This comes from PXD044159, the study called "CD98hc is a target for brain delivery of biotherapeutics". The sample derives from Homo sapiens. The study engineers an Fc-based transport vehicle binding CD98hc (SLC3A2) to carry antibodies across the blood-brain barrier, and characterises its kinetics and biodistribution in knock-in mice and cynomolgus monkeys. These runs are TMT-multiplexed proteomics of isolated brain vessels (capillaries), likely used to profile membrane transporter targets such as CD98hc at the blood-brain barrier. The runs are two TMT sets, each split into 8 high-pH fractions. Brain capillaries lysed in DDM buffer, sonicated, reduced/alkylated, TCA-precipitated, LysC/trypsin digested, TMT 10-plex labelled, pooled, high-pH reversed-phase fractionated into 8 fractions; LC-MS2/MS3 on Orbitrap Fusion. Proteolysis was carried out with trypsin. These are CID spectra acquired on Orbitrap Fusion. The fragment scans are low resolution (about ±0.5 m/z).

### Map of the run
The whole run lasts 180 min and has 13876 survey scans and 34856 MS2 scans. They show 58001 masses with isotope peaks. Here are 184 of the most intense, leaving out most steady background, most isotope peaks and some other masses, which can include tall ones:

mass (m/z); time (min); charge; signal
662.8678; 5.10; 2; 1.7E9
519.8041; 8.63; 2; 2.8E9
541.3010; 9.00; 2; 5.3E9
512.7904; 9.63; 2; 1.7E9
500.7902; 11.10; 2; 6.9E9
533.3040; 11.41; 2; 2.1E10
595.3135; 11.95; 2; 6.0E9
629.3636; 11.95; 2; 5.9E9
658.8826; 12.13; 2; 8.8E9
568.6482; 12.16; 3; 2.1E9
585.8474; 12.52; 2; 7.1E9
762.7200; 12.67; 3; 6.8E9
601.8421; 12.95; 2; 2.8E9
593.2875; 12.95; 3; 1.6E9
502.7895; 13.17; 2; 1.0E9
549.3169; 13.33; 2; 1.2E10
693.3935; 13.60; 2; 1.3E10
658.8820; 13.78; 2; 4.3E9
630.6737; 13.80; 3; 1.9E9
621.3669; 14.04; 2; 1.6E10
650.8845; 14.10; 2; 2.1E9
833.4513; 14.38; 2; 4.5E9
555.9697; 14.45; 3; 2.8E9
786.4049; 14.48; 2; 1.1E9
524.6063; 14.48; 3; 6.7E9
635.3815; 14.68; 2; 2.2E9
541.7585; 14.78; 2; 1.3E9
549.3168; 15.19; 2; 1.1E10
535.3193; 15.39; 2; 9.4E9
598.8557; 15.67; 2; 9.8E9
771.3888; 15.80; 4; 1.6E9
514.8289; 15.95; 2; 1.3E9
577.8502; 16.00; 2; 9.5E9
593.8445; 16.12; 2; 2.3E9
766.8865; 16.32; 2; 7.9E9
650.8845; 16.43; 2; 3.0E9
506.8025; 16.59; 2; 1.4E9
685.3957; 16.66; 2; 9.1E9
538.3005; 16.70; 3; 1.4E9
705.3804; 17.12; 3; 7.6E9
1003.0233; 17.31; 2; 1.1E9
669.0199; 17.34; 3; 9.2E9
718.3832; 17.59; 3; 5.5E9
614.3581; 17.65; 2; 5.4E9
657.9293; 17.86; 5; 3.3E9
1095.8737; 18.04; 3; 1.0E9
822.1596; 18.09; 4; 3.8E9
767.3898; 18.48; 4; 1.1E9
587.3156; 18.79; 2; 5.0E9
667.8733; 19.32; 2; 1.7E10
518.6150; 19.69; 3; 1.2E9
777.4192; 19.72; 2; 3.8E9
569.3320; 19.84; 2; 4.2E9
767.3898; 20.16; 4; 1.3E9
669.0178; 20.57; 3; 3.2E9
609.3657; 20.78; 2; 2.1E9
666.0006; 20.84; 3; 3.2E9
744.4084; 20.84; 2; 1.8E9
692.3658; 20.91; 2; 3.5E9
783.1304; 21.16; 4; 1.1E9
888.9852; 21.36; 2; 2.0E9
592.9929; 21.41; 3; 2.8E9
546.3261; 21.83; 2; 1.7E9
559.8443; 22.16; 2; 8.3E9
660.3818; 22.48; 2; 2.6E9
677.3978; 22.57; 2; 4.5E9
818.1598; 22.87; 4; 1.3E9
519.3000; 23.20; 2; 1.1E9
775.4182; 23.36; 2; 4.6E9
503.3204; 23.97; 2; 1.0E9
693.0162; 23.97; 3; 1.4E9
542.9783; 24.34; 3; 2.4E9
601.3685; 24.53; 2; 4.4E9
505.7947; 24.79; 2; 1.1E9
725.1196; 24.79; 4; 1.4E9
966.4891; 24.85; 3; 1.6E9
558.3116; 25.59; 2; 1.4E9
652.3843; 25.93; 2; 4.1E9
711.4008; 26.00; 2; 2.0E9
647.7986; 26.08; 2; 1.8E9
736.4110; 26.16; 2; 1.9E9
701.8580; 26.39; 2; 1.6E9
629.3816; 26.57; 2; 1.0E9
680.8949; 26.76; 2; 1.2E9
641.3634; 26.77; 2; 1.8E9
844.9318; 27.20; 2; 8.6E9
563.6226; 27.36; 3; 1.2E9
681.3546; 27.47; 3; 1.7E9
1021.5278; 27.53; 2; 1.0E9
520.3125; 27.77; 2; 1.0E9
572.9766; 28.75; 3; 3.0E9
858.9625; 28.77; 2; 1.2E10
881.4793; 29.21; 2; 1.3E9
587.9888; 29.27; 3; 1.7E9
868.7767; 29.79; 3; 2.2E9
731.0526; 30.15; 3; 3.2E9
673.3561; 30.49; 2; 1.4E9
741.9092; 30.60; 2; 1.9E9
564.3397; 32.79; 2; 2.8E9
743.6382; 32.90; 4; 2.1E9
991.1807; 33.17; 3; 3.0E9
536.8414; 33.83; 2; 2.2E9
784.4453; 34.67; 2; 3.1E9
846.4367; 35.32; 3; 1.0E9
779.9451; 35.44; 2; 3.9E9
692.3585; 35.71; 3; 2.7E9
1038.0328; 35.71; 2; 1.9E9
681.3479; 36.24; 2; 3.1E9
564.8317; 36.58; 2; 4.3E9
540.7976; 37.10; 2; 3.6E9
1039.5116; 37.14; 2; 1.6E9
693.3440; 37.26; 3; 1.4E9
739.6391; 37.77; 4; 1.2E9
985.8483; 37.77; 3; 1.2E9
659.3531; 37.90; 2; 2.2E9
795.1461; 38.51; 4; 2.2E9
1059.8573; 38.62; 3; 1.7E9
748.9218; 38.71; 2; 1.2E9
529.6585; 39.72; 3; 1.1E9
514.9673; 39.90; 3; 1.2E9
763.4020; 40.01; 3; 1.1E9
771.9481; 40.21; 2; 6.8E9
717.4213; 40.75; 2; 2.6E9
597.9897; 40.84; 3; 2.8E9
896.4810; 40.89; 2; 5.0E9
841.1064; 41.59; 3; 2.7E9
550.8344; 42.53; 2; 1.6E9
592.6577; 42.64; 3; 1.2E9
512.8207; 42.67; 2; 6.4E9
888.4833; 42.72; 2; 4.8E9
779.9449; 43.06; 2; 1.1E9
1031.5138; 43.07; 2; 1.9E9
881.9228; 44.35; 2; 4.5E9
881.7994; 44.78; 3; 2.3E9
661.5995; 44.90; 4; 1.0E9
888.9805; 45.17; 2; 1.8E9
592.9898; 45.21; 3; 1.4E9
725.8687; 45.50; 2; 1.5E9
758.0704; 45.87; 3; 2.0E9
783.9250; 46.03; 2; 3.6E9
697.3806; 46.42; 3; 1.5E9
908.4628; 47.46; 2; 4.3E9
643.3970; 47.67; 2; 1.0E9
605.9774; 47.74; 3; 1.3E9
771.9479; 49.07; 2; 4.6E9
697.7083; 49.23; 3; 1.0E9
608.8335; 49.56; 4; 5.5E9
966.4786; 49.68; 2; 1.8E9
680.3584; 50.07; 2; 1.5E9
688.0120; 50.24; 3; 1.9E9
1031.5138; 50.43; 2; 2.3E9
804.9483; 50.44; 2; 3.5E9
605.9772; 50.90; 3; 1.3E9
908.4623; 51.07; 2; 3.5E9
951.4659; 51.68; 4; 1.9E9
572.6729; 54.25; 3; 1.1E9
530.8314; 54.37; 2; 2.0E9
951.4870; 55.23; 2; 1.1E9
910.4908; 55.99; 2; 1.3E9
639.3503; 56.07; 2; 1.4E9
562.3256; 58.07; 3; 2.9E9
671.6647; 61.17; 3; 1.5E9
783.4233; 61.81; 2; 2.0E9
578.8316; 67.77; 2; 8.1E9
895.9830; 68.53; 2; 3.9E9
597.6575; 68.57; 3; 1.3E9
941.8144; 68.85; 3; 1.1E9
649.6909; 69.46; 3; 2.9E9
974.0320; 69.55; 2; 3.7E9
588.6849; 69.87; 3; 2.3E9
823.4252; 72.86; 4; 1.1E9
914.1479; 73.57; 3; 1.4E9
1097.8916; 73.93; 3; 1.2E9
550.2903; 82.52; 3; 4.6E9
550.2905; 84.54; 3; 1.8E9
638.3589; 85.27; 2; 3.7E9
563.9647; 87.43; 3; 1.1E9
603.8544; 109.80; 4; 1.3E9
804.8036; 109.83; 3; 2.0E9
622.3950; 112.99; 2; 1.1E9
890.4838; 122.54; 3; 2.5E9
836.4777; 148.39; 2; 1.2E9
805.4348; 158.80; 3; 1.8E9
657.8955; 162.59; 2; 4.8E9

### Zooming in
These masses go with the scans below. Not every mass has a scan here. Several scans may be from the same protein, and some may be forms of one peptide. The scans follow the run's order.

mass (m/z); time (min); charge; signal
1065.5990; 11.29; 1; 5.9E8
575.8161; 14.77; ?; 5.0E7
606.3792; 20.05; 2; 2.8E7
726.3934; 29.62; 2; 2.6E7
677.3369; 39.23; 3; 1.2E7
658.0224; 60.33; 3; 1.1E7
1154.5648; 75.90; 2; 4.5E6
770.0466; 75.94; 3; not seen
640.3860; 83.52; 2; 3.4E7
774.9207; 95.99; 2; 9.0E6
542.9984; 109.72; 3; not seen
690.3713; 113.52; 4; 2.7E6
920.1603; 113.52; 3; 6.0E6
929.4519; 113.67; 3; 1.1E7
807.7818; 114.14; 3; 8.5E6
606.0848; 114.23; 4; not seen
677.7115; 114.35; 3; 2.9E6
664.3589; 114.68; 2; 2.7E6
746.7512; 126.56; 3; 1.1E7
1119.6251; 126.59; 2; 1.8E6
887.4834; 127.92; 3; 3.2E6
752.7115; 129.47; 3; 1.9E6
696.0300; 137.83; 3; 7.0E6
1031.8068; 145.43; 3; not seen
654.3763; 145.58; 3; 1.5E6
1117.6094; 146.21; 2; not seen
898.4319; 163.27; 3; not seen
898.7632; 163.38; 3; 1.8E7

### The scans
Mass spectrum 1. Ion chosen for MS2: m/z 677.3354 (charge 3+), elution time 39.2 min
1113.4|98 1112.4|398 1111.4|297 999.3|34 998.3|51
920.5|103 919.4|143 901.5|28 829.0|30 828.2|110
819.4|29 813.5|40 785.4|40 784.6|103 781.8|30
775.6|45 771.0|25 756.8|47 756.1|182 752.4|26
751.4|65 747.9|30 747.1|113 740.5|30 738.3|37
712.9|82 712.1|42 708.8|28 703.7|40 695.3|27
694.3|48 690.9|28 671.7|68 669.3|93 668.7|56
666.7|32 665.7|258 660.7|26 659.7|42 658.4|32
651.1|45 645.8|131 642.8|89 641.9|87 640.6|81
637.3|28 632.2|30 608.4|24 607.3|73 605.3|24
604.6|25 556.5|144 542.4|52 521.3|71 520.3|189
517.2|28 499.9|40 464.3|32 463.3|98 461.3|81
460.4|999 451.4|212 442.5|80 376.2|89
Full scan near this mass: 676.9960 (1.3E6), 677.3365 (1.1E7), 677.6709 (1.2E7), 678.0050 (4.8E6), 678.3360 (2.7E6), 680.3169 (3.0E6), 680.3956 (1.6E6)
Best match: LAHAC(cam)GSDWIPAGSSGSK(tmt), 0.99
Source protein: Neurochondrin (NCDN, Q9UBB6)
Interpreted peaks: 376.2 = y1 | 460.4 = y8++ | 463.3 = y2 | 464.3 = y2 isotope | 520.3 = y3 | 521.3 = y3 isotope | 556.5 = b10++ | 607.3 = y4 | 608.4 = y4 isotope | 640.6 = b12++ | 668.7 = b13++ | 694.3 = y5 | 695.3 = y5 isotope | 751.4 = y6 | 752.4 = y6 isotope | 756.1 = b15++ | 784.6 = b16++ | 828.2 = b17++ | 901.5 = y8-H2O | 919.4 = y8 | 920.5 = y8 isotope | 998.3 = b9 | 999.3 = b9 isotope | 1111.4 = b10

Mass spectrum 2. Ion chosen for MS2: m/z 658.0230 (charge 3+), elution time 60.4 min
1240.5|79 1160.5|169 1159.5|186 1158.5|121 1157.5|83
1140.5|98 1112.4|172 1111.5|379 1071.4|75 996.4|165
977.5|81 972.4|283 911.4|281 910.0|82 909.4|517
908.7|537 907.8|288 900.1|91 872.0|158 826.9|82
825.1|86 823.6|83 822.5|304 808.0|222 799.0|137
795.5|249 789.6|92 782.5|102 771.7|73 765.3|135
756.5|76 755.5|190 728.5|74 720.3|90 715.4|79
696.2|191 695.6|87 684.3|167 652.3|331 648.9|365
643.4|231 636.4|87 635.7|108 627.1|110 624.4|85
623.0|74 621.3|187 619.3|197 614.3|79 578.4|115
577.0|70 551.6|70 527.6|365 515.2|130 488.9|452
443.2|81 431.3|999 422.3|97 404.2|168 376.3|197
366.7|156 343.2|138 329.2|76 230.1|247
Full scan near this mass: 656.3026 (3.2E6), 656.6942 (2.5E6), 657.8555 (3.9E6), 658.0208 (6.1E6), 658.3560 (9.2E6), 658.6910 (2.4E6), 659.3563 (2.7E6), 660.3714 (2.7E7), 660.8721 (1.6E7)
Best match: (tmt)-VNYNFEDETVRK(tmt), 0.99
Source protein: 2'-5'-oligoadenylate synthase 2 (OAS2, P29728)
Interpreted peaks: 329.2 = b1 | 366.7 = y4++ | 376.3 = y1 | 431.3 = y5++ | 443.2 = b2 | 488.9 = y6++ | 578.4 = a3 | 614.3 = y3-NH3 | 627.1 = y8++ | 652.3 = precursor-H2O+++ | 684.3 = y9++ | 715.4 = y4-NH3 | 720.3 = b4 | 765.3 = y10++ | 799.0 = b11++ | 822.5 = y11++ | 996.4 = b6 | 1111.5 = b7 | 1112.4 = b7 isotope | 1240.5 = b8

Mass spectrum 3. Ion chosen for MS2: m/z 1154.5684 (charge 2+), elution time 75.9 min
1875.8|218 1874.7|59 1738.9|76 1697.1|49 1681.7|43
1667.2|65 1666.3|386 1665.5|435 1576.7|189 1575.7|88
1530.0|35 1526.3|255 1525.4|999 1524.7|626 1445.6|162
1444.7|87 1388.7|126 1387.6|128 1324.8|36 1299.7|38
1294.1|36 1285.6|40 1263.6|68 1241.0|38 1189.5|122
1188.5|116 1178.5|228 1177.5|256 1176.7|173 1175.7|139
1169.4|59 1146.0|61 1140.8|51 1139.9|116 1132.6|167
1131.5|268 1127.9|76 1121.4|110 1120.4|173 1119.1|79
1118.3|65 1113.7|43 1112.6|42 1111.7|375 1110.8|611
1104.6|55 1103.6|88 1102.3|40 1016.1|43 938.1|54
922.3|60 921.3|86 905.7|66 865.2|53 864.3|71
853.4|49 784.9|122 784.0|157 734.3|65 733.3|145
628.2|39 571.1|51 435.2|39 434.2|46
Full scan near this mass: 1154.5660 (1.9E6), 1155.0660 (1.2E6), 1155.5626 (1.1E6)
Best match: (tmt)-GFP(ox)GEMGPIGPP(ox)GPQGPP(ox)GER, 0.65
Source protein: Collagen alpha-1(X) chain (COL10A1, Q03692), if the peptide is right
Interpreted peaks: 434.2 = b2 | 571.1 = y5 | 628.2 = y6 | 733.3 = b5 | 734.3 = b5 isotope | 853.4 = y8 | 864.3 = b6 | 921.3 = b7 | 922.3 = b7 isotope | 938.1 = y19++ | 1103.6 = a9 | 1120.4 = y11 | 1121.4 = y11 isotope | 1131.5 = b9 | 1132.6 = b9 isotope | 1177.5 = y12 | 1178.5 = y12 isotope | 1188.5 = b10 | 1285.6 = b11 | 1387.6 = y14 | 1388.7 = y14 isotope | 1444.7 = y15 | 1524.7 = a14 | 1575.7 = y16 | 1874.7 = y19

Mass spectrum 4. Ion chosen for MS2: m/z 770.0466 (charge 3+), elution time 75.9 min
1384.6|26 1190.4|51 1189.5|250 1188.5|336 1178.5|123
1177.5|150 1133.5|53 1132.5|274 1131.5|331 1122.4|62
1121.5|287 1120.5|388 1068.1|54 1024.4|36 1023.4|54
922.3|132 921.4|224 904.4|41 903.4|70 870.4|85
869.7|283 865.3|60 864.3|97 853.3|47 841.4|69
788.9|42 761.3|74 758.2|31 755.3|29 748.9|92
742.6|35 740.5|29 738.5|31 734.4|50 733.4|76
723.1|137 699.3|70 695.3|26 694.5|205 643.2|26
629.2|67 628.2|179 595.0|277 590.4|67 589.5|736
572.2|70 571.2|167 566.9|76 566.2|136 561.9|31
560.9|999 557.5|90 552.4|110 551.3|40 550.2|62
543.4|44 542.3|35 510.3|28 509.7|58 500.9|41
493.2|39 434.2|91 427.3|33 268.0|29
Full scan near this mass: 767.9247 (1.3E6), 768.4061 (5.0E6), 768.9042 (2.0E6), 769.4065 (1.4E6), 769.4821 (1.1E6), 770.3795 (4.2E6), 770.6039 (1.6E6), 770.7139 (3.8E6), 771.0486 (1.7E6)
Best match: (tmt)-GFP(ox)GEMGPIGPP(ox)GPQGPP(ox)GER, 0.65
Source protein: Collagen alpha-1(X) chain (COL10A1, Q03692), if the peptide is right
Interpreted peaks: 427.3 = y8++ | 434.2 = b2 | 560.9 = y11++ | 566.2 = b9++ | 571.2 = y5 | 572.2 = y5 isotope | 589.5 = y12++ | 595.0 = b10++ | 628.2 = y6 | 629.2 = y6 isotope | 643.2 = b11++ | 694.5 = y14++ | 723.1 = y15++ | 733.4 = b5 | 853.3 = y8 | 864.3 = b6 | 865.3 = b6 isotope | 869.7 = b16++ | 903.4 = b7-H2O | 904.4 = b7-H2O isotope | 921.4 = b7 | 922.3 = b7 isotope | 1023.4 = y10 | 1024.4 = y10 isotope | 1120.5 = y11 | 1121.5 = y11 isotope | 1131.5 = b9 | 1132.5 = b9 isotope | 1177.5 = y12 | 1178.5 = y12 isotope | 1188.5 = b10 | 1189.5 = b10 isotope

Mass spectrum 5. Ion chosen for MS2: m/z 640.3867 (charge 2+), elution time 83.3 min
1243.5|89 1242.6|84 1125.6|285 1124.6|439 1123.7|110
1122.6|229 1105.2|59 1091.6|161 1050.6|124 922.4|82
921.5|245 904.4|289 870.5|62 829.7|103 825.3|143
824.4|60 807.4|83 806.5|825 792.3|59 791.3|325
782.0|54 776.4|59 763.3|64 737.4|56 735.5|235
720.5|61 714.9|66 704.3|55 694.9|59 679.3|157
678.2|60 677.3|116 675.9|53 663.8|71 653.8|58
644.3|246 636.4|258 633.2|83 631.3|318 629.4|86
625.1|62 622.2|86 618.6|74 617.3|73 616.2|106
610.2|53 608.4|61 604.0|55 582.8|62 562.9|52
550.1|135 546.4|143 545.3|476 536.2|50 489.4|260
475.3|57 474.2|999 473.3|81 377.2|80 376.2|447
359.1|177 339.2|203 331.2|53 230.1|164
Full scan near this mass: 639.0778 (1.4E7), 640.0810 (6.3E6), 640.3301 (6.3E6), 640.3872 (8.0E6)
Best match: (tmt)-EDAVFLK(tmt), 0.99
Source protein: Protein 4.2 (EPB42, P16452)
Interpreted peaks: 331.2 = a1 | 359.1 = b1 | 376.2 = y1 | 377.2 = y1 isotope | 474.2 = b2 | 475.3 = b2 isotope | 489.4 = y2 | 545.3 = b3 | 546.4 = b3 isotope | 631.3 = precursor-H2O++ | 636.4 = y3 | 644.3 = b4 | 735.5 = y4 | 763.3 = a5 | 791.3 = b5 | 792.3 = b5 isotope | 806.5 = y5 | 807.4 = y5 isotope | 904.4 = b6 | 921.5 = y6 | 922.4 = y6 isotope

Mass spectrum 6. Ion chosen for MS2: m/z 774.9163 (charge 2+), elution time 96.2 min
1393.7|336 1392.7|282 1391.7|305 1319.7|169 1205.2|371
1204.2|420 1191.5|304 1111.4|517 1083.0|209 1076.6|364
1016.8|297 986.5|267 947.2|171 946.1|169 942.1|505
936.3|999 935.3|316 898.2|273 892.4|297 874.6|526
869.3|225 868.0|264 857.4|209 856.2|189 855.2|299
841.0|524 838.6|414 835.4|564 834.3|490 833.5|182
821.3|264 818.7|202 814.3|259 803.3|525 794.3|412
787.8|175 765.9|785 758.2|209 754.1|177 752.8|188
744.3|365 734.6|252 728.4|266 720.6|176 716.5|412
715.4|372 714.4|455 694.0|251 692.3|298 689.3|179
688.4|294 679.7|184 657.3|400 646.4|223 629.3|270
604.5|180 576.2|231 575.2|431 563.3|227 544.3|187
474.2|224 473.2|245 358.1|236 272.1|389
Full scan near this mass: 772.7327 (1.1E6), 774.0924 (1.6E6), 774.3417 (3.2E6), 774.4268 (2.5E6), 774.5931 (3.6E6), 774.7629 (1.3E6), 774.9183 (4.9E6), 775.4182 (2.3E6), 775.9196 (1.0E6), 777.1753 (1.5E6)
Best match: (tmt)-GAWLAEETSSLR, 0.99
Source protein: Neurochondrin (NCDN, Q9UBB6)
Interpreted peaks: 358.1 = b2 | 544.3 = b3 | 563.3 = y5 | 629.3 = a4 | 657.3 = b4 | 692.3 = y6 | 728.4 = b5 | 765.9 = precursor-H2O++ | 821.3 = y7 | 857.4 = b6 | 892.4 = y8 | 986.5 = b7 | 1191.5 = y10

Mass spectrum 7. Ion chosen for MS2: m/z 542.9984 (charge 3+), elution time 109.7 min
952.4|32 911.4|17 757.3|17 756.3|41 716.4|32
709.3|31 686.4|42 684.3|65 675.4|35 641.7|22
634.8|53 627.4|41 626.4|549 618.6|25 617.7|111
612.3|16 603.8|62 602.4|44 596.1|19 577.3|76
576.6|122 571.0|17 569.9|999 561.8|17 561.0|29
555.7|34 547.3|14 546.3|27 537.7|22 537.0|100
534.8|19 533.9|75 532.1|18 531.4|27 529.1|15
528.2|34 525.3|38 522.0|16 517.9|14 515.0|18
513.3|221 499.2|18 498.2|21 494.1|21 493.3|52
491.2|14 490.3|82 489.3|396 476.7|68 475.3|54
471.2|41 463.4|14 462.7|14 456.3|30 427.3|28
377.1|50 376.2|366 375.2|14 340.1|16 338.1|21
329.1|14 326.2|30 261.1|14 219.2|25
Best match: (tmt)-EDLPVGANILK(tmt), 0.99
Source protein: Protocadherin Fat 3 (FAT3, Q8TDW7)
Interpreted peaks: 376.2 = y1 | 377.1 = y1 isotope | 489.3 = y2 | 490.3 = y2 isotope | 513.3 = b8++ | 537.0 = precursor-H2O+++ | 569.9 = b9++ | 577.3 = y9++ | 602.4 = y3 | 617.7 = b10-H2O++ or b10-NH3++ | 626.4 = b10++ | 634.8 = y10++ | 684.3 = b4 | 716.4 = y4

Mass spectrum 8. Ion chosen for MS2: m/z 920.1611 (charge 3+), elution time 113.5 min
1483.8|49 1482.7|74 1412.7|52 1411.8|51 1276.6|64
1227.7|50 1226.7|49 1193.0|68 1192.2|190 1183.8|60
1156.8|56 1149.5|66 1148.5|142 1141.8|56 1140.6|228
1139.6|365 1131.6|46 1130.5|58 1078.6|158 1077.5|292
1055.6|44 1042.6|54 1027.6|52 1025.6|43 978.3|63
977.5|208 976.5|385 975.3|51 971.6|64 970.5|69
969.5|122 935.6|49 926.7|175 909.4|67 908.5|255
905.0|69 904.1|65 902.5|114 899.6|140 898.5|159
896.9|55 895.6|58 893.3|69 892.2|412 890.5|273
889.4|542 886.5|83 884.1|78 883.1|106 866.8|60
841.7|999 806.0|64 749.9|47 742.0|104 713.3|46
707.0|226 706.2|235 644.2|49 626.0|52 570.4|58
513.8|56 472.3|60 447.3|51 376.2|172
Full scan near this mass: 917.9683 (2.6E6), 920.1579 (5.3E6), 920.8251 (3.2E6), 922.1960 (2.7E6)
Best match: (tmt)-QVQEAIAGISNAAQATSPTDEAK(tmt), 0.99
Source protein: Catenin alpha-2 (CTNNA2, P26232)
Interpreted peaks: 376.2 = y1 | 447.3 = y2 | 706.2 = b12++ | 742.0 = b13++ | 806.0 = b14++ | 841.7 = b15++ | 866.8 = y15++ | 883.1 = b16-H2O++ | 886.5 = y16-H2O++ | 889.4 = y6 | 890.5 = y6 isotope | 892.2 = b16++ | 895.6 = y16++ | 898.5 = b6 | 926.7 = b17-H2O++ | 935.6 = b17++ | 969.5 = b7 | 970.5 = b7 isotope | 976.5 = y7 | 977.5 = y7 isotope | 1025.6 = b19-H2O++ | 1077.5 = y8 | 1078.6 = y8 isotope | 1130.5 = y9-H2O | 1139.6 = b9 | 1140.6 = b9 isotope | 1148.5 = y9 | 1149.5 = y9 isotope | 1156.8 = b21++ | 1192.2 = b22++ or y22-H2O++ | 1226.7 = b10 | 1276.6 = y10 | 1411.8 = b12 | 1412.7 = b12 isotope | 1482.7 = b13 | 1483.8 = b13 isotope

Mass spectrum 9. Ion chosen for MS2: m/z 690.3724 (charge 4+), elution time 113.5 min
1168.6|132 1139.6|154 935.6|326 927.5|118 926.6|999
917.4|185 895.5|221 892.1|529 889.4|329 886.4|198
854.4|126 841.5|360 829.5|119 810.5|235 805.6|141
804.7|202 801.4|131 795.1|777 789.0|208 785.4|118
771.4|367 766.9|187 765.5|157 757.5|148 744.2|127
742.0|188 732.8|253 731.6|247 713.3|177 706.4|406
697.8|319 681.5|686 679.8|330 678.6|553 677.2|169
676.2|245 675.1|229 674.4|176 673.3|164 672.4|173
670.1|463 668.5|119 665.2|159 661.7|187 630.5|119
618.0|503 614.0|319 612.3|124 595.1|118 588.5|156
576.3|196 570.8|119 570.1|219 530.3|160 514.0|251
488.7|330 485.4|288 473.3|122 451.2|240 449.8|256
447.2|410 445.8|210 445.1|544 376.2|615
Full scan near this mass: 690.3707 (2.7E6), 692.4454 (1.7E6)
Same neutral mass as scan 8, in a different charge state and at about the same time. The peaks in common include that scan's b13++, b15++, b16++, b17++, y1, y2, y6 and y16++.
Best match: (tmt)-QVQEAIAGISNAAQATSPTDEAK(tmt), 0.90
Source protein: Catenin alpha-2 (CTNNA2, P26232)
Interpreted peaks: 376.2 = y1 | 447.2 = y2 | 576.3 = y3 | 674.4 = y11++ | 706.4 = b12++ | 742.0 = b13++ | 766.9 = y13++ | 785.4 = b5 | 810.5 = y14++ | 841.5 = b15++ | 889.4 = y6 | 892.1 = b16++ | 895.5 = y16++ | 926.6 = b17-H2O++ | 935.6 = b17++ | 1139.6 = b9

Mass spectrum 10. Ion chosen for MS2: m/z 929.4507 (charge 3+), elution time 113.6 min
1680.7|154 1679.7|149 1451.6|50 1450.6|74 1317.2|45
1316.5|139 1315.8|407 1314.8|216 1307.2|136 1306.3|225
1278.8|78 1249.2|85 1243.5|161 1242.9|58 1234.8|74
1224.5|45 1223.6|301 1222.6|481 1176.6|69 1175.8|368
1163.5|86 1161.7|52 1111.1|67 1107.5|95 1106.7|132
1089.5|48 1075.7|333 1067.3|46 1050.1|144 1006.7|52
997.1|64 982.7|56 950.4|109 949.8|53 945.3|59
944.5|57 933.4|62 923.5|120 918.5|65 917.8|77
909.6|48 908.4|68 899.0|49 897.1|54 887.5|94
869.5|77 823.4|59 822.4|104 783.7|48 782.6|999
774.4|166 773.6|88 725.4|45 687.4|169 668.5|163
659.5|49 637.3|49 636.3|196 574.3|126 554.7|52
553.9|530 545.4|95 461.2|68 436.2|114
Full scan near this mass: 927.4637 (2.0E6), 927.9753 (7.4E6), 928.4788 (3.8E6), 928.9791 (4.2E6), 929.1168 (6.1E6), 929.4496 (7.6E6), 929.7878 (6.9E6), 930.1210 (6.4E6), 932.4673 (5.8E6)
Best match: (tmt)-AC(cam)LISLGYDVENDRQGEAEFNR selected as M+1, 0.90
Source protein: Alpha-actinin-4 (ACTN4, O43707)
Interpreted peaks: 436.2 = y3 | 461.2 = b2 | 553.9 = y9++ | 574.3 = b3 | 636.3 = y5 | 637.3 = y5 isotope | 668.5 = y11++ | 687.4 = b4 | 774.4 = b5 | 782.6 = y13++ | 822.4 = y7 | 823.4 = y7 isotope | 869.5 = b6-H2O | 887.5 = b6 | 923.5 = precursor-H2O+++ | 933.4 = y8-NH3 | 944.5 = b7 | 949.8 = y16++ | 950.4 = y8 | 982.7 = b15++ | 1006.7 = y17++ | 1050.1 = y18++ | 1075.7 = b17++ | 1106.7 = y19++ or y9 | 1111.1 = b18++ | 1163.5 = y20++ | 1175.8 = b19++ | 1222.6 = b9 | 1223.6 = b9 isotope | 1243.5 = y21++ | 1249.2 = b20++ | 1306.3 = b21++ | 1450.6 = b11 | 1451.6 = b11 isotope | 1679.7 = b13 | 1680.7 = b13 isotope

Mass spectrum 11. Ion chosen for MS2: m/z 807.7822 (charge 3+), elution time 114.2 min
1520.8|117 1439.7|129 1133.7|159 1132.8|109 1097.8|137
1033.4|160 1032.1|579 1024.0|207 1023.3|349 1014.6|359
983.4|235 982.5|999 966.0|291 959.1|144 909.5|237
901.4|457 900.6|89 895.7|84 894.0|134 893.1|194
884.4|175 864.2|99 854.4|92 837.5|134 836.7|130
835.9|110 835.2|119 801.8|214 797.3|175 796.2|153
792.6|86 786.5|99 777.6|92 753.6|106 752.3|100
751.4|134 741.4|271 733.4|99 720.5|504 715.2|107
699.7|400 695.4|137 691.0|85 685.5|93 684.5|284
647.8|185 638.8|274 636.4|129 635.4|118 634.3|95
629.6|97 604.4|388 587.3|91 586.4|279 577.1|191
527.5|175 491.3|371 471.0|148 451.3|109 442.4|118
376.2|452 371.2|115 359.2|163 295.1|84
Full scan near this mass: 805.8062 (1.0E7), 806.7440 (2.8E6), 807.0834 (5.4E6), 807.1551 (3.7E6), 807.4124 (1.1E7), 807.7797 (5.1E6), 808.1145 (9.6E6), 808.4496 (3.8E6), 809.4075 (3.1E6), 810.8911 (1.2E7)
Best match: (tmt)-EPVELGQPNTLIC(cam)HIDK(tmt), 0.99
Source protein: HLA class II histocompatibility antigen, DP alpha 1 chain (HLA-DPA1, P20036)
Interpreted peaks: 359.2 = b1 | 371.2 = y4++ | 376.2 = y1 | 451.3 = y5++ | 491.3 = y2 | 604.4 = y3 | 638.8 = b10-H2O++ | 647.8 = b10++ | 684.5 = b4 | 685.5 = b4 isotope | 695.4 = b11-H2O++ | 720.5 = y10++ | 741.4 = y4 | 797.3 = b5 | 801.8 = precursor-H2O+++ | 854.4 = b6 | 884.4 = y5-NH3 | 900.6 = b14-H2O++ | 901.4 = y5 | 909.5 = b14++ | 966.0 = b15++ | 982.5 = b7 | 1014.6 = y6 | 1023.3 = b16++ or y16-H2O++ | 1032.1 = y16++ | 1439.7 = y10 | 1520.8 = b12

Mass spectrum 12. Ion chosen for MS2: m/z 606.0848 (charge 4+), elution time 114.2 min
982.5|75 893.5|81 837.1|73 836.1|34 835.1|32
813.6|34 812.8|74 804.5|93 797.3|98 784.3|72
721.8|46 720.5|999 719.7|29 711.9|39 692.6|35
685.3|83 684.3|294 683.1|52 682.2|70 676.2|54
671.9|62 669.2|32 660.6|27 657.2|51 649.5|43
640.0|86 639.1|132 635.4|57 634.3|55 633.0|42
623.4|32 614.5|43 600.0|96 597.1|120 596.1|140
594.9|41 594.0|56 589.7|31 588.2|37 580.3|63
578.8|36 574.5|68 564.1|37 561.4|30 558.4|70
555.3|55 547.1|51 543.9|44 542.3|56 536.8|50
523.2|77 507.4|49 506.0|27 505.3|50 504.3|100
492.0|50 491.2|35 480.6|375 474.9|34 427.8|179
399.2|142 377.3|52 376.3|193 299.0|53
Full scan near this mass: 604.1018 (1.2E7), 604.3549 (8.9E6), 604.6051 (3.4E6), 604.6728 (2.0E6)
The same neutral mass as scan 11, at another charge and at about the same time. Shared peaks include scan 11's b4, b5, b7, y1, y2 and y10++.
Best match: (tmt)-EPVELGQPNTLIC(cam)HIDK(tmt), 0.99
Source protein: HLA class II histocompatibility antigen, DP alpha 1 chain (HLA-DPA1, P20036)
Interpreted peaks: 376.3 = y1 | 377.3 = y1 isotope | 399.2 = b5++ | 427.8 = b6++ | 480.6 = y10+++ | 491.2 = y2 | 555.3 = b3 | 639.1 = b10-H2O++ | 671.9 = y9++ | 684.3 = b4 | 685.3 = b4 isotope | 720.5 = y10++ | 797.3 = b5 | 982.5 = b7

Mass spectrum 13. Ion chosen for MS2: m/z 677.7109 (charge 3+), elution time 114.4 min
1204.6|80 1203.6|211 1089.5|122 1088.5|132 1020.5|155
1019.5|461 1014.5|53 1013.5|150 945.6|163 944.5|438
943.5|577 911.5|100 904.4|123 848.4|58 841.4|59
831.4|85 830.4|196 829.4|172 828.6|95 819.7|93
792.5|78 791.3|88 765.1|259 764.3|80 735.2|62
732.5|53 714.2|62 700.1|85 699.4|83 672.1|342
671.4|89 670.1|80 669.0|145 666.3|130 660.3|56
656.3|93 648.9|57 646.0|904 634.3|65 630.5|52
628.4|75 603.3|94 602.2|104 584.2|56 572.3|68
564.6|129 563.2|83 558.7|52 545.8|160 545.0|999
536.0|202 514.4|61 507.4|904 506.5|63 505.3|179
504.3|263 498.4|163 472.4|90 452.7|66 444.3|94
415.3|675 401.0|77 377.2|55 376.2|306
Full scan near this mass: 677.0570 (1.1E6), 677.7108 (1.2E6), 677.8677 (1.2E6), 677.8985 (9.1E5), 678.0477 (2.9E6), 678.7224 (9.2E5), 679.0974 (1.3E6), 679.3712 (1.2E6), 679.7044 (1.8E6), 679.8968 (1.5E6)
Best match: (tmt)-WSVEVIPQQTEEK(tmt), 0.95
Source protein: Diacylglycerol kinase alpha (DGKA, P23743)
Interpreted peaks: 376.2 = y1 | 377.2 = y1 isotope | 472.4 = b6++ | 505.3 = y2 | 545.0 = y7++ | 584.2 = b3-H2O | 602.2 = b3 | 634.3 = y3 | 648.9 = b9++ | 672.1 = precursor-H2O+++ | 699.4 = b10++ | 735.2 = y4 | 765.1 = y11++ | 828.6 = b12++ | 830.4 = b5 | 831.4 = b5 isotope | 943.5 = b6 | 944.5 = b6 isotope | 1088.5 = y7

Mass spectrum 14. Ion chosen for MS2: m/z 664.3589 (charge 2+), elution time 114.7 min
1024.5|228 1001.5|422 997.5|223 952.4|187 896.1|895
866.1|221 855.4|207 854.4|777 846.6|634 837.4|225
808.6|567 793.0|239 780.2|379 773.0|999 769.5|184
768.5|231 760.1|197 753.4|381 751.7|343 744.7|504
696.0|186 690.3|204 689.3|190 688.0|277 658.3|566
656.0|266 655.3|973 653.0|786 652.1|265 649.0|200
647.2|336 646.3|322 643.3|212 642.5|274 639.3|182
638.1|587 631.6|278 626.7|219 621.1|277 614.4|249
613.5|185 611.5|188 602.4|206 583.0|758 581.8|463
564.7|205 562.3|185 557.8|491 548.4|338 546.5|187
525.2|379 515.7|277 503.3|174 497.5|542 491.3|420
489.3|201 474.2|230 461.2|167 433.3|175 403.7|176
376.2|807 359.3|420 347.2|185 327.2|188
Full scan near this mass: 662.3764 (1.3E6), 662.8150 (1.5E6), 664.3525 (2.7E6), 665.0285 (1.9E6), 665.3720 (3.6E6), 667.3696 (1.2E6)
Best match: VNLFTDFDK(tmt), 0.99
Source protein: Eukaryotic translation initiation factor 3 subunit B (EIF3B, P55884)
Interpreted peaks: 327.2 = b3 | 376.2 = y1 | 474.2 = b4 | 491.3 = y2 | 557.8 = y7++ | 655.3 = precursor-H2O++ | 690.3 = b6 | 753.4 = y4 | 837.4 = b7 | 854.4 = y5 | 855.4 = y5 isotope | 952.4 = b8 | 1001.5 = y6

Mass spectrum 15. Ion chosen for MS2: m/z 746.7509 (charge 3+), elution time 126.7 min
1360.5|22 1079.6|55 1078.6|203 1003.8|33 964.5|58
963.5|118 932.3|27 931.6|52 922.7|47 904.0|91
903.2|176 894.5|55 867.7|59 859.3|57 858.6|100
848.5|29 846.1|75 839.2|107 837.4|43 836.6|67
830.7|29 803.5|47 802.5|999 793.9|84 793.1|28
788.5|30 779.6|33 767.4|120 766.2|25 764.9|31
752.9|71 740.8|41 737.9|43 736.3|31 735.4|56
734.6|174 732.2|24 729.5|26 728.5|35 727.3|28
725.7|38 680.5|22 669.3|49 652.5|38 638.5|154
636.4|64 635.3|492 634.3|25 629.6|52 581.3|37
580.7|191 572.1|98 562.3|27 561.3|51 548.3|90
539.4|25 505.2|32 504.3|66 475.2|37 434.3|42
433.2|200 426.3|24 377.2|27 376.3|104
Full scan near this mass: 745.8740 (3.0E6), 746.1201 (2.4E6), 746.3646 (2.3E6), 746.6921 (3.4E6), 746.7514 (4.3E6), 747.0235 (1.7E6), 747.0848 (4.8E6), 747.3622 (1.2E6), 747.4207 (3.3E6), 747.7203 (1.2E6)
Best match: (tmt)-PVILDPVDPTNNVSGDK(tmt), 0.98
Source protein: 2'-5'-oligoadenylate synthase 2 (OAS2, P29728)
Interpreted peaks: 376.3 = y1 | 377.2 = y1 isotope | 426.3 = b2 | 433.2 = b6++ | 539.4 = b3 | 548.3 = y3 | 572.1 = y9-H2O++ or y9-NH3++ | 580.7 = y9++ | 635.3 = y4 | 636.4 = y4 isotope | 638.5 = y10++ | 652.5 = b4 | 752.9 = b12++ | 767.4 = b5 | 793.9 = y13++ | 802.5 = b13++ | 846.1 = b14++ | 848.5 = y6 | 963.5 = b7 | 964.5 = b7 isotope | 1078.6 = b8 | 1079.6 = b8 isotope

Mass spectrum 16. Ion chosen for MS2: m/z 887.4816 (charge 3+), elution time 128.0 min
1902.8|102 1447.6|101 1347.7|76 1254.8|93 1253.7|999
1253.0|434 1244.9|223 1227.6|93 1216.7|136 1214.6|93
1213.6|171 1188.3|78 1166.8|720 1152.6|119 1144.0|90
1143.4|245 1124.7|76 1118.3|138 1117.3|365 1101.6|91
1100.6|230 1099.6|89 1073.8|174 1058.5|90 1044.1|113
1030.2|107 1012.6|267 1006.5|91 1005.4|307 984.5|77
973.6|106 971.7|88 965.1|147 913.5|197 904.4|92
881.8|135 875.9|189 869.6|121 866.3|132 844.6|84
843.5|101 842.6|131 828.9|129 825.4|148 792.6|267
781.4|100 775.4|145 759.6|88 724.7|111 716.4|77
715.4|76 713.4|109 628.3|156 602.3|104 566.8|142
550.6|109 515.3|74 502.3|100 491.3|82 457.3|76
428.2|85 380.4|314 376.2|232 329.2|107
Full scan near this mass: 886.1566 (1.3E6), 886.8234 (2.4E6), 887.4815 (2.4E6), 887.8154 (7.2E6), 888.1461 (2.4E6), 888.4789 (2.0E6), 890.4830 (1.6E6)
Best match: (tmt)-VVSSLQQEIWEEEDLNRK(tmt), 0.99
Source protein: Nestin (NES, P48681)
Interpreted peaks: 329.2 = b1 | 376.2 = y1 | 380.4 = y4++ | 428.2 = b2 | 502.3 = y6++ | 566.8 = y7++ | 602.3 = b4 | 628.3 = y3-H2O | 715.4 = b5 | 724.7 = y9++ | 759.6 = y4 | 825.4 = b6-H2O | 881.8 = precursor-H2O+++ | 971.7 = b7 | 973.6 = y13++ | 1030.2 = y14++ | 1073.8 = y15++ | 1100.6 = b8 | 1101.6 = b8 isotope | 1117.3 = y16++ | 1143.4 = b17++ | 1166.8 = y17++ | 1213.6 = b9 | 1214.6 = b9 isotope | 1447.6 = y9

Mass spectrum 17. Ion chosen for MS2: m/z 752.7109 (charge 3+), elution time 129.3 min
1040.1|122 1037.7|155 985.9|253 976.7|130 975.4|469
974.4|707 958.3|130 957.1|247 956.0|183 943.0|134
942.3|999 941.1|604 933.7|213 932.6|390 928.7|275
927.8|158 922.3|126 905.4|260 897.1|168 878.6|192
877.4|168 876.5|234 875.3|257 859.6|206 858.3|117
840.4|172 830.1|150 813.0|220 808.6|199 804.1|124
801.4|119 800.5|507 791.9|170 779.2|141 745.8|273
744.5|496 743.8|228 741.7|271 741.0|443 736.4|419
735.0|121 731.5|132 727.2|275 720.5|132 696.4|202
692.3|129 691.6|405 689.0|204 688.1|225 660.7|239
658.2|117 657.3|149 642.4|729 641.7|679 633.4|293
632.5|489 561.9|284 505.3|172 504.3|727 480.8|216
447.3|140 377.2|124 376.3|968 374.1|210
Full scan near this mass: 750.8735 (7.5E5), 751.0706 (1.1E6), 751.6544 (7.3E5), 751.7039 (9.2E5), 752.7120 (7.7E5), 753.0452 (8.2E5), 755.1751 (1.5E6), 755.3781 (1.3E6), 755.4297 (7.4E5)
Best match: TNASPGEFAVC(cam)FTELQQK(tmt), 0.99
Source protein: 2'-5'-oligoadenylate synthase 2 (OAS2, P29728)
Interpreted peaks: 374.1 = b4 | 376.3 = y1 | 377.2 = y1 isotope | 504.3 = y2 | 505.3 = y2 isotope | 632.5 = y3 | 641.7 = b12++ or y8++ | 657.3 = b7 | 691.6 = y9++ | 727.2 = y10++ | 800.5 = y11++ | 813.0 = b15++ | 875.3 = b9 | 941.1 = b17++ | 942.3 = y14++ | 974.4 = b10

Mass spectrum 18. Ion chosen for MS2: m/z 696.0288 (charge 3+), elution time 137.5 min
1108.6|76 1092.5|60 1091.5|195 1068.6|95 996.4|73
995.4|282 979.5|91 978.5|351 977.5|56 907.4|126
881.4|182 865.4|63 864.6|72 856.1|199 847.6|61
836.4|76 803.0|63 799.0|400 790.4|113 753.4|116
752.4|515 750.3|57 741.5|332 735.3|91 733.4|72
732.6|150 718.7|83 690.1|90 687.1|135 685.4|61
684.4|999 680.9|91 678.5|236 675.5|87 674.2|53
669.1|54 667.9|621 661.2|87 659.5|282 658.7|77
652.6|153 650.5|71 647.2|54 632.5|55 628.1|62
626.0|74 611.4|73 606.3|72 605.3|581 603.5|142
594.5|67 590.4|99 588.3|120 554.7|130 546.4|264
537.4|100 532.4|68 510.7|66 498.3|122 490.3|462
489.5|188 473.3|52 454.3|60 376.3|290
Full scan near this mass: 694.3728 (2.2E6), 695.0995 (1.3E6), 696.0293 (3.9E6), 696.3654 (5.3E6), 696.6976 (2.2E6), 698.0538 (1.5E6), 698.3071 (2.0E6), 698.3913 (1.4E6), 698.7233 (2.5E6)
Best match: GHTGIGELAAALNEFDNK(tmt), 0.99
Source protein: Catenin alpha-2 (CTNNA2, P26232)
Interpreted peaks: 376.3 = y1 | 454.3 = b10++ | 473.3 = y2-NH3 | 490.3 = y2 | 498.3 = y6++ | 537.4 = b12-H2O++ | 546.4 = b12++ | 588.3 = y3-NH3 | 590.4 = y8++ | 603.5 = b13++ | 605.3 = y3 | 606.3 = y3 isotope | 626.0 = y9++ | 661.2 = y10++ | 667.9 = b14++ | 690.1 = precursor-H2O+++ | 735.3 = y4-NH3 | 741.5 = b15++ | 752.4 = y4 | 753.4 = y4 isotope | 799.0 = b16++ | 836.4 = b9 | 856.1 = b17++ | 881.4 = y5 | 907.4 = b10 | 977.5 = y6-H2O | 978.5 = b11 | 979.5 = b11 isotope | 995.4 = y6 | 996.4 = y6 isotope | 1091.5 = b12 or y7-NH3 | 1108.6 = y7

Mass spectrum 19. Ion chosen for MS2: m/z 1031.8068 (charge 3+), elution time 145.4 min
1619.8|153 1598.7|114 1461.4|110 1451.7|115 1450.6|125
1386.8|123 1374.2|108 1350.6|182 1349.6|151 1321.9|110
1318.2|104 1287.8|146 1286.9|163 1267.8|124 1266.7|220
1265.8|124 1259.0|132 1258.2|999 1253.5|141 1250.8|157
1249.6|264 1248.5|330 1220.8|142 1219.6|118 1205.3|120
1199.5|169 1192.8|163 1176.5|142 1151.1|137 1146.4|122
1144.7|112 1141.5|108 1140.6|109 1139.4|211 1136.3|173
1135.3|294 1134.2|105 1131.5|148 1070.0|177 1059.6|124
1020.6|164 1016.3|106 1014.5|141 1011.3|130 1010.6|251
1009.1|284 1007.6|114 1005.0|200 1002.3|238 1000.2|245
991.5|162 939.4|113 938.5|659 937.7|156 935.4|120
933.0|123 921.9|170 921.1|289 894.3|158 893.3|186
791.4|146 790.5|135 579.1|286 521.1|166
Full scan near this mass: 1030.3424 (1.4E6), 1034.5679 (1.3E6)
Best match: (tmt)-EAQN(deam)TC(cam)AMLTTFNEIDMSNIQEM(ox)R, 0.35 or (tmt)-EAQ(deam)NTC(cam)AMLTTFNEIDMSNIQEM(ox)R, 0.20 or (tmt)-EAQNTC(cam)AMLTTFNEIDMSNIQEM(ox)R selected as M+1, 0.10
Source protein: Dihydrolipoyllysine-residue succinyltransferase component of 2-oxoglutarate dehydrogenase complex, mitochondrial (DLST, P36957), if the peptide is right
Interpreted peaks for the first candidate: 579.1 = y4 | 893.3 = y7 | 1139.4 = y9 | 1140.6 = y9 isotope | 1144.7 = b18++ | 1258.2 = b20++ | 1350.6 = b10 | 1386.8 = b22++ | 1598.7 = b12

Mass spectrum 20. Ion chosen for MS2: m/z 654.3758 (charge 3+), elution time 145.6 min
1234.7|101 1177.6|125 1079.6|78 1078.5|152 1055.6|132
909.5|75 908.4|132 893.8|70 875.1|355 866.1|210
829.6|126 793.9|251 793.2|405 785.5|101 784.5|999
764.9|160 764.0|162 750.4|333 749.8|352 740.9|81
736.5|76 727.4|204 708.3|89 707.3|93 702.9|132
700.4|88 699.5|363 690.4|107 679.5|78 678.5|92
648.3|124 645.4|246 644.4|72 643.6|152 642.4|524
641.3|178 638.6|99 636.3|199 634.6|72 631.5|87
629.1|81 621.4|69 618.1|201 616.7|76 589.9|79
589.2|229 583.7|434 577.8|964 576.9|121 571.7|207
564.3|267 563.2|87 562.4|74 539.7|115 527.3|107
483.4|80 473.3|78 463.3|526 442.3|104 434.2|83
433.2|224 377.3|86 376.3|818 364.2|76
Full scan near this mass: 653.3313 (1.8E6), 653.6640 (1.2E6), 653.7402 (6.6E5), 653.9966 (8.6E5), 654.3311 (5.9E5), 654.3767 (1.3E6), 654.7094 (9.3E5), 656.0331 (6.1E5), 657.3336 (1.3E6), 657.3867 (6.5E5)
Best match: VLPVGDEVVGIVGYTSK(tmt), 0.99
Source protein: 5'-nucleotidase (NT5E, P21589)
Interpreted peaks: 364.2 = y4++ | 376.3 = y1 | 377.3 = y1 isotope | 442.3 = y6++ | 463.3 = y2 | 483.4 = b10++ | 527.3 = y8++ | 539.7 = b11++ | 564.3 = y3 | 576.9 = y9++ | 699.5 = b14++ | 727.4 = y4 | 749.8 = b15++ | 784.5 = y5 | 785.5 = y5 isotope | 793.2 = b16++ | 875.1 = y15++ | 908.4 = b9 | 909.5 = b9 isotope | 1078.5 = b11 | 1079.6 = b11 isotope | 1177.6 = b12 | 1234.7 = b13

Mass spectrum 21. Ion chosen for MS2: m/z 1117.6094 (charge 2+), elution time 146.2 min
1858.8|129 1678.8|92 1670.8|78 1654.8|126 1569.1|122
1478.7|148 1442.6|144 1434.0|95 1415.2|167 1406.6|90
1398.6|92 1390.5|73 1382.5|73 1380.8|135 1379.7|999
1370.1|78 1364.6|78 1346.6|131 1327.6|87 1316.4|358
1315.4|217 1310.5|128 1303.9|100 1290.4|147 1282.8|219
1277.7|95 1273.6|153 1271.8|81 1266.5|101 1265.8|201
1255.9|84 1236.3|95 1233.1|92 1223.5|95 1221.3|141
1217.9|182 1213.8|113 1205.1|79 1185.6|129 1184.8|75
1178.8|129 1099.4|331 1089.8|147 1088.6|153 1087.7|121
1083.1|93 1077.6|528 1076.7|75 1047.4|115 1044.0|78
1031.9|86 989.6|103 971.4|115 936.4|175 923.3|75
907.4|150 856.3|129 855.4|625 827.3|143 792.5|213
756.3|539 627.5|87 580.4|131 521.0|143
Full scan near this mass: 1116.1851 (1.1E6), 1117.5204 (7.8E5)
Best match: (tmt)-GPATAEVPYPDDLVGFK(tmt), 0.98
Source protein: Superkiller complex protein 2 (SKIC2, Q15477)
Interpreted peaks: 580.4 = y3 | 627.5 = b5 | 756.3 = b6 | 792.5 = y5 | 855.4 = b7 | 856.3 = b7 isotope | 907.4 = y6 | 1282.8 = y9 | 1327.6 = b11 | 1379.7 = y10 | 1380.8 = y10 isotope | 1442.6 = b12 | 1478.7 = y11 | 1654.8 = b14 | 1678.8 = y13 | 1858.8 = b16

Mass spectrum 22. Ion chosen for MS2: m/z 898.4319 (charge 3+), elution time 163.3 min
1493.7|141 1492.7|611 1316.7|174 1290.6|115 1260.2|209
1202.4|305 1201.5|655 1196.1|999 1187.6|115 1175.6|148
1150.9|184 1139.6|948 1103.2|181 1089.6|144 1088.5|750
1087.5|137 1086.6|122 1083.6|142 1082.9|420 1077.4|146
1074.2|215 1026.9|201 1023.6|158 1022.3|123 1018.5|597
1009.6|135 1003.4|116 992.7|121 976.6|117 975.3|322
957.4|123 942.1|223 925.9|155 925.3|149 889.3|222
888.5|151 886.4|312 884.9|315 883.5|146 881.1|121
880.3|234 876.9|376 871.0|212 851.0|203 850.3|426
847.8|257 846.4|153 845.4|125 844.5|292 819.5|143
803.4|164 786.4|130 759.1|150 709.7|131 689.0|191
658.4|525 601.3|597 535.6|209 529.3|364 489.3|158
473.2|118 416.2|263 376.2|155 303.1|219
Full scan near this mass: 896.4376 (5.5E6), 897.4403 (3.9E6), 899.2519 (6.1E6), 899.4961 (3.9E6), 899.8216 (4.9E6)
Best match: (tmt)-GWTGQESLSDSDPEMWELLQR, 0.99
Source protein: Serine hydroxymethyltransferase, mitochondrial (SHMT2, P34897)
Interpreted peaks: 303.1 = y2 | 416.2 = y3 | 473.2 = b2 | 529.3 = y4 | 601.3 = y9++ | 658.4 = y5 | 786.4 = b13-H2O++ | 803.4 = y13++ | 844.5 = y6 | 845.4 = y6 isotope | 851.0 = b14-H2O++ or y14-H2O++ | 888.5 = b6 | 925.3 = b15++ | 957.4 = b7-H2O or y7-H2O | 975.3 = b7 or y7 | 1009.6 = b16-H2O++ | 1018.5 = b16++ | 1082.9 = b17++ | 1087.5 = y8-NH3 | 1088.5 = b8 | 1089.6 = b8 isotope | 1139.6 = b18++ | 1175.6 = b9 | 1196.1 = b19++ | 1201.5 = y9 | 1202.4 = y9 isotope | 1260.2 = b20++ | 1290.6 = b10 | 1316.7 = y10 | 1492.7 = b12 | 1493.7 = b12 isotope

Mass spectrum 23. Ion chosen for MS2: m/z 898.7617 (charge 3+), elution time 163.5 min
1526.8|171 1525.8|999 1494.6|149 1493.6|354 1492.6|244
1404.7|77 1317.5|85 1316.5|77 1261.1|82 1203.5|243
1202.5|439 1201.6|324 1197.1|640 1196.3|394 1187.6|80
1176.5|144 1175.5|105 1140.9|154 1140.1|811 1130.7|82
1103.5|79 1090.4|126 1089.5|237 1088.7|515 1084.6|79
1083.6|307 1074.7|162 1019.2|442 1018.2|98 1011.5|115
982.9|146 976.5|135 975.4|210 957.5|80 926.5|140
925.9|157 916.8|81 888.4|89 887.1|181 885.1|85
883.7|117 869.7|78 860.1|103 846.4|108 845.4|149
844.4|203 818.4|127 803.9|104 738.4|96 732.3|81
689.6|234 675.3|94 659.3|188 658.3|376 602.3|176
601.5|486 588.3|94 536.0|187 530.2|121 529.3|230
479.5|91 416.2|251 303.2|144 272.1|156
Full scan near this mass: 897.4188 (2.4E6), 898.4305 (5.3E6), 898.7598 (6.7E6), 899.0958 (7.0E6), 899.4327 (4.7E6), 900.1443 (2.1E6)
Best match: no reliable match

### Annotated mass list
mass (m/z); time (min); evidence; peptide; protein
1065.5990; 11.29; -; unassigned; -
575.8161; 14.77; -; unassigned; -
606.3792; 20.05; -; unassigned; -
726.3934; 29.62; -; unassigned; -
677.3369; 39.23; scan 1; LAHAC(cam)GSDWIPAGSSGSK(tmt); NCDN
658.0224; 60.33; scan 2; (tmt)-VNYNFEDETVRK(tmt); OAS2
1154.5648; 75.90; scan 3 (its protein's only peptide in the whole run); (tmt)-GFP(ox)GEMGPIGPP(ox)GPQGPP(ox)GER (uncertain); COL10A1, if the peptide is right (rests on one peptide)
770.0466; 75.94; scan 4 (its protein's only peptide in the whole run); (tmt)-GFP(ox)GEMGPIGPP(ox)GPQGPP(ox)GER (uncertain); COL10A1, if the peptide is right (rests on one peptide)
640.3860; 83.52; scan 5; (tmt)-EDAVFLK(tmt); EPB42
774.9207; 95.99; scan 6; (tmt)-GAWLAEETSSLR; NCDN
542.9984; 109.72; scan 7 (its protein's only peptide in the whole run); (tmt)-EDLPVGANILK(tmt); FAT3 (rests on one peptide)
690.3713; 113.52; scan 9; (tmt)-QVQEAIAGISNAAQATSPTDEAK(tmt); CTNNA2
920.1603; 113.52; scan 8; (tmt)-QVQEAIAGISNAAQATSPTDEAK(tmt); CTNNA2
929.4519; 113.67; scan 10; (tmt)-AC(cam)LISLGYDVENDRQGEAEFNR selected as M+1; ACTN4
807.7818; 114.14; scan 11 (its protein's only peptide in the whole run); (tmt)-EPVELGQPNTLIC(cam)HIDK(tmt); HLA-DPA1 (rests on one peptide)
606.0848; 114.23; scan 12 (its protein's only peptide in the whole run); (tmt)-EPVELGQPNTLIC(cam)HIDK(tmt); HLA-DPA1 (rests on one peptide)
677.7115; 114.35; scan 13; (tmt)-WSVEVIPQQTEEK(tmt); DGKA
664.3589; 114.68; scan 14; VNLFTDFDK(tmt); EIF3B
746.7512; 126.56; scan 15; (tmt)-PVILDPVDPTNNVSGDK(tmt); OAS2
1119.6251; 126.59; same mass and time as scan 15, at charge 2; (tmt)-PVILDPVDPTNNVSGDK(tmt); OAS2
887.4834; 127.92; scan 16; (tmt)-VVSSLQQEIWEEEDLNRK(tmt); NES
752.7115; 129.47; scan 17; TNASPGEFAVC(cam)FTELQQK(tmt); OAS2
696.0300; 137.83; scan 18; GHTGIGELAAALNEFDNK(tmt); CTNNA2
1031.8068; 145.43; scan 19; (tmt)-EAQN(deam)TC(cam)AMLTTFNEIDMSNIQEM(ox)R (only a guess); DLST, if the peptide is right
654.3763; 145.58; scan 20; VLPVGDEVVGIVGYTSK(tmt); NT5E
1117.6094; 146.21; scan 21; (tmt)-GPATAEVPYPDDLVGFK(tmt); SKIC2
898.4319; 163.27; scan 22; (tmt)-GWTGQESLSDSDPEMWELLQR; SHMT2
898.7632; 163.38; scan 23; unassigned; -

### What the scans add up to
- Scans 1 and 6: 2 peptides of Neurochondrin (NCDN, Q9UBB6). These scans cover residues 288-305 and 400-411 of its 729 residues.
- Scans 2, 15 and 17: 3 peptides of 2'-5'-oligoadenylate synthase 2 (OAS2, P29728). These scans cover residues 170-187, 289-305 and 611-622 of its 719 residues.
- Scans 8, 9 and 18: 2 peptides of Catenin alpha-2 (CTNNA2, P26232). These scans cover residues 246-286 of its 953 residues.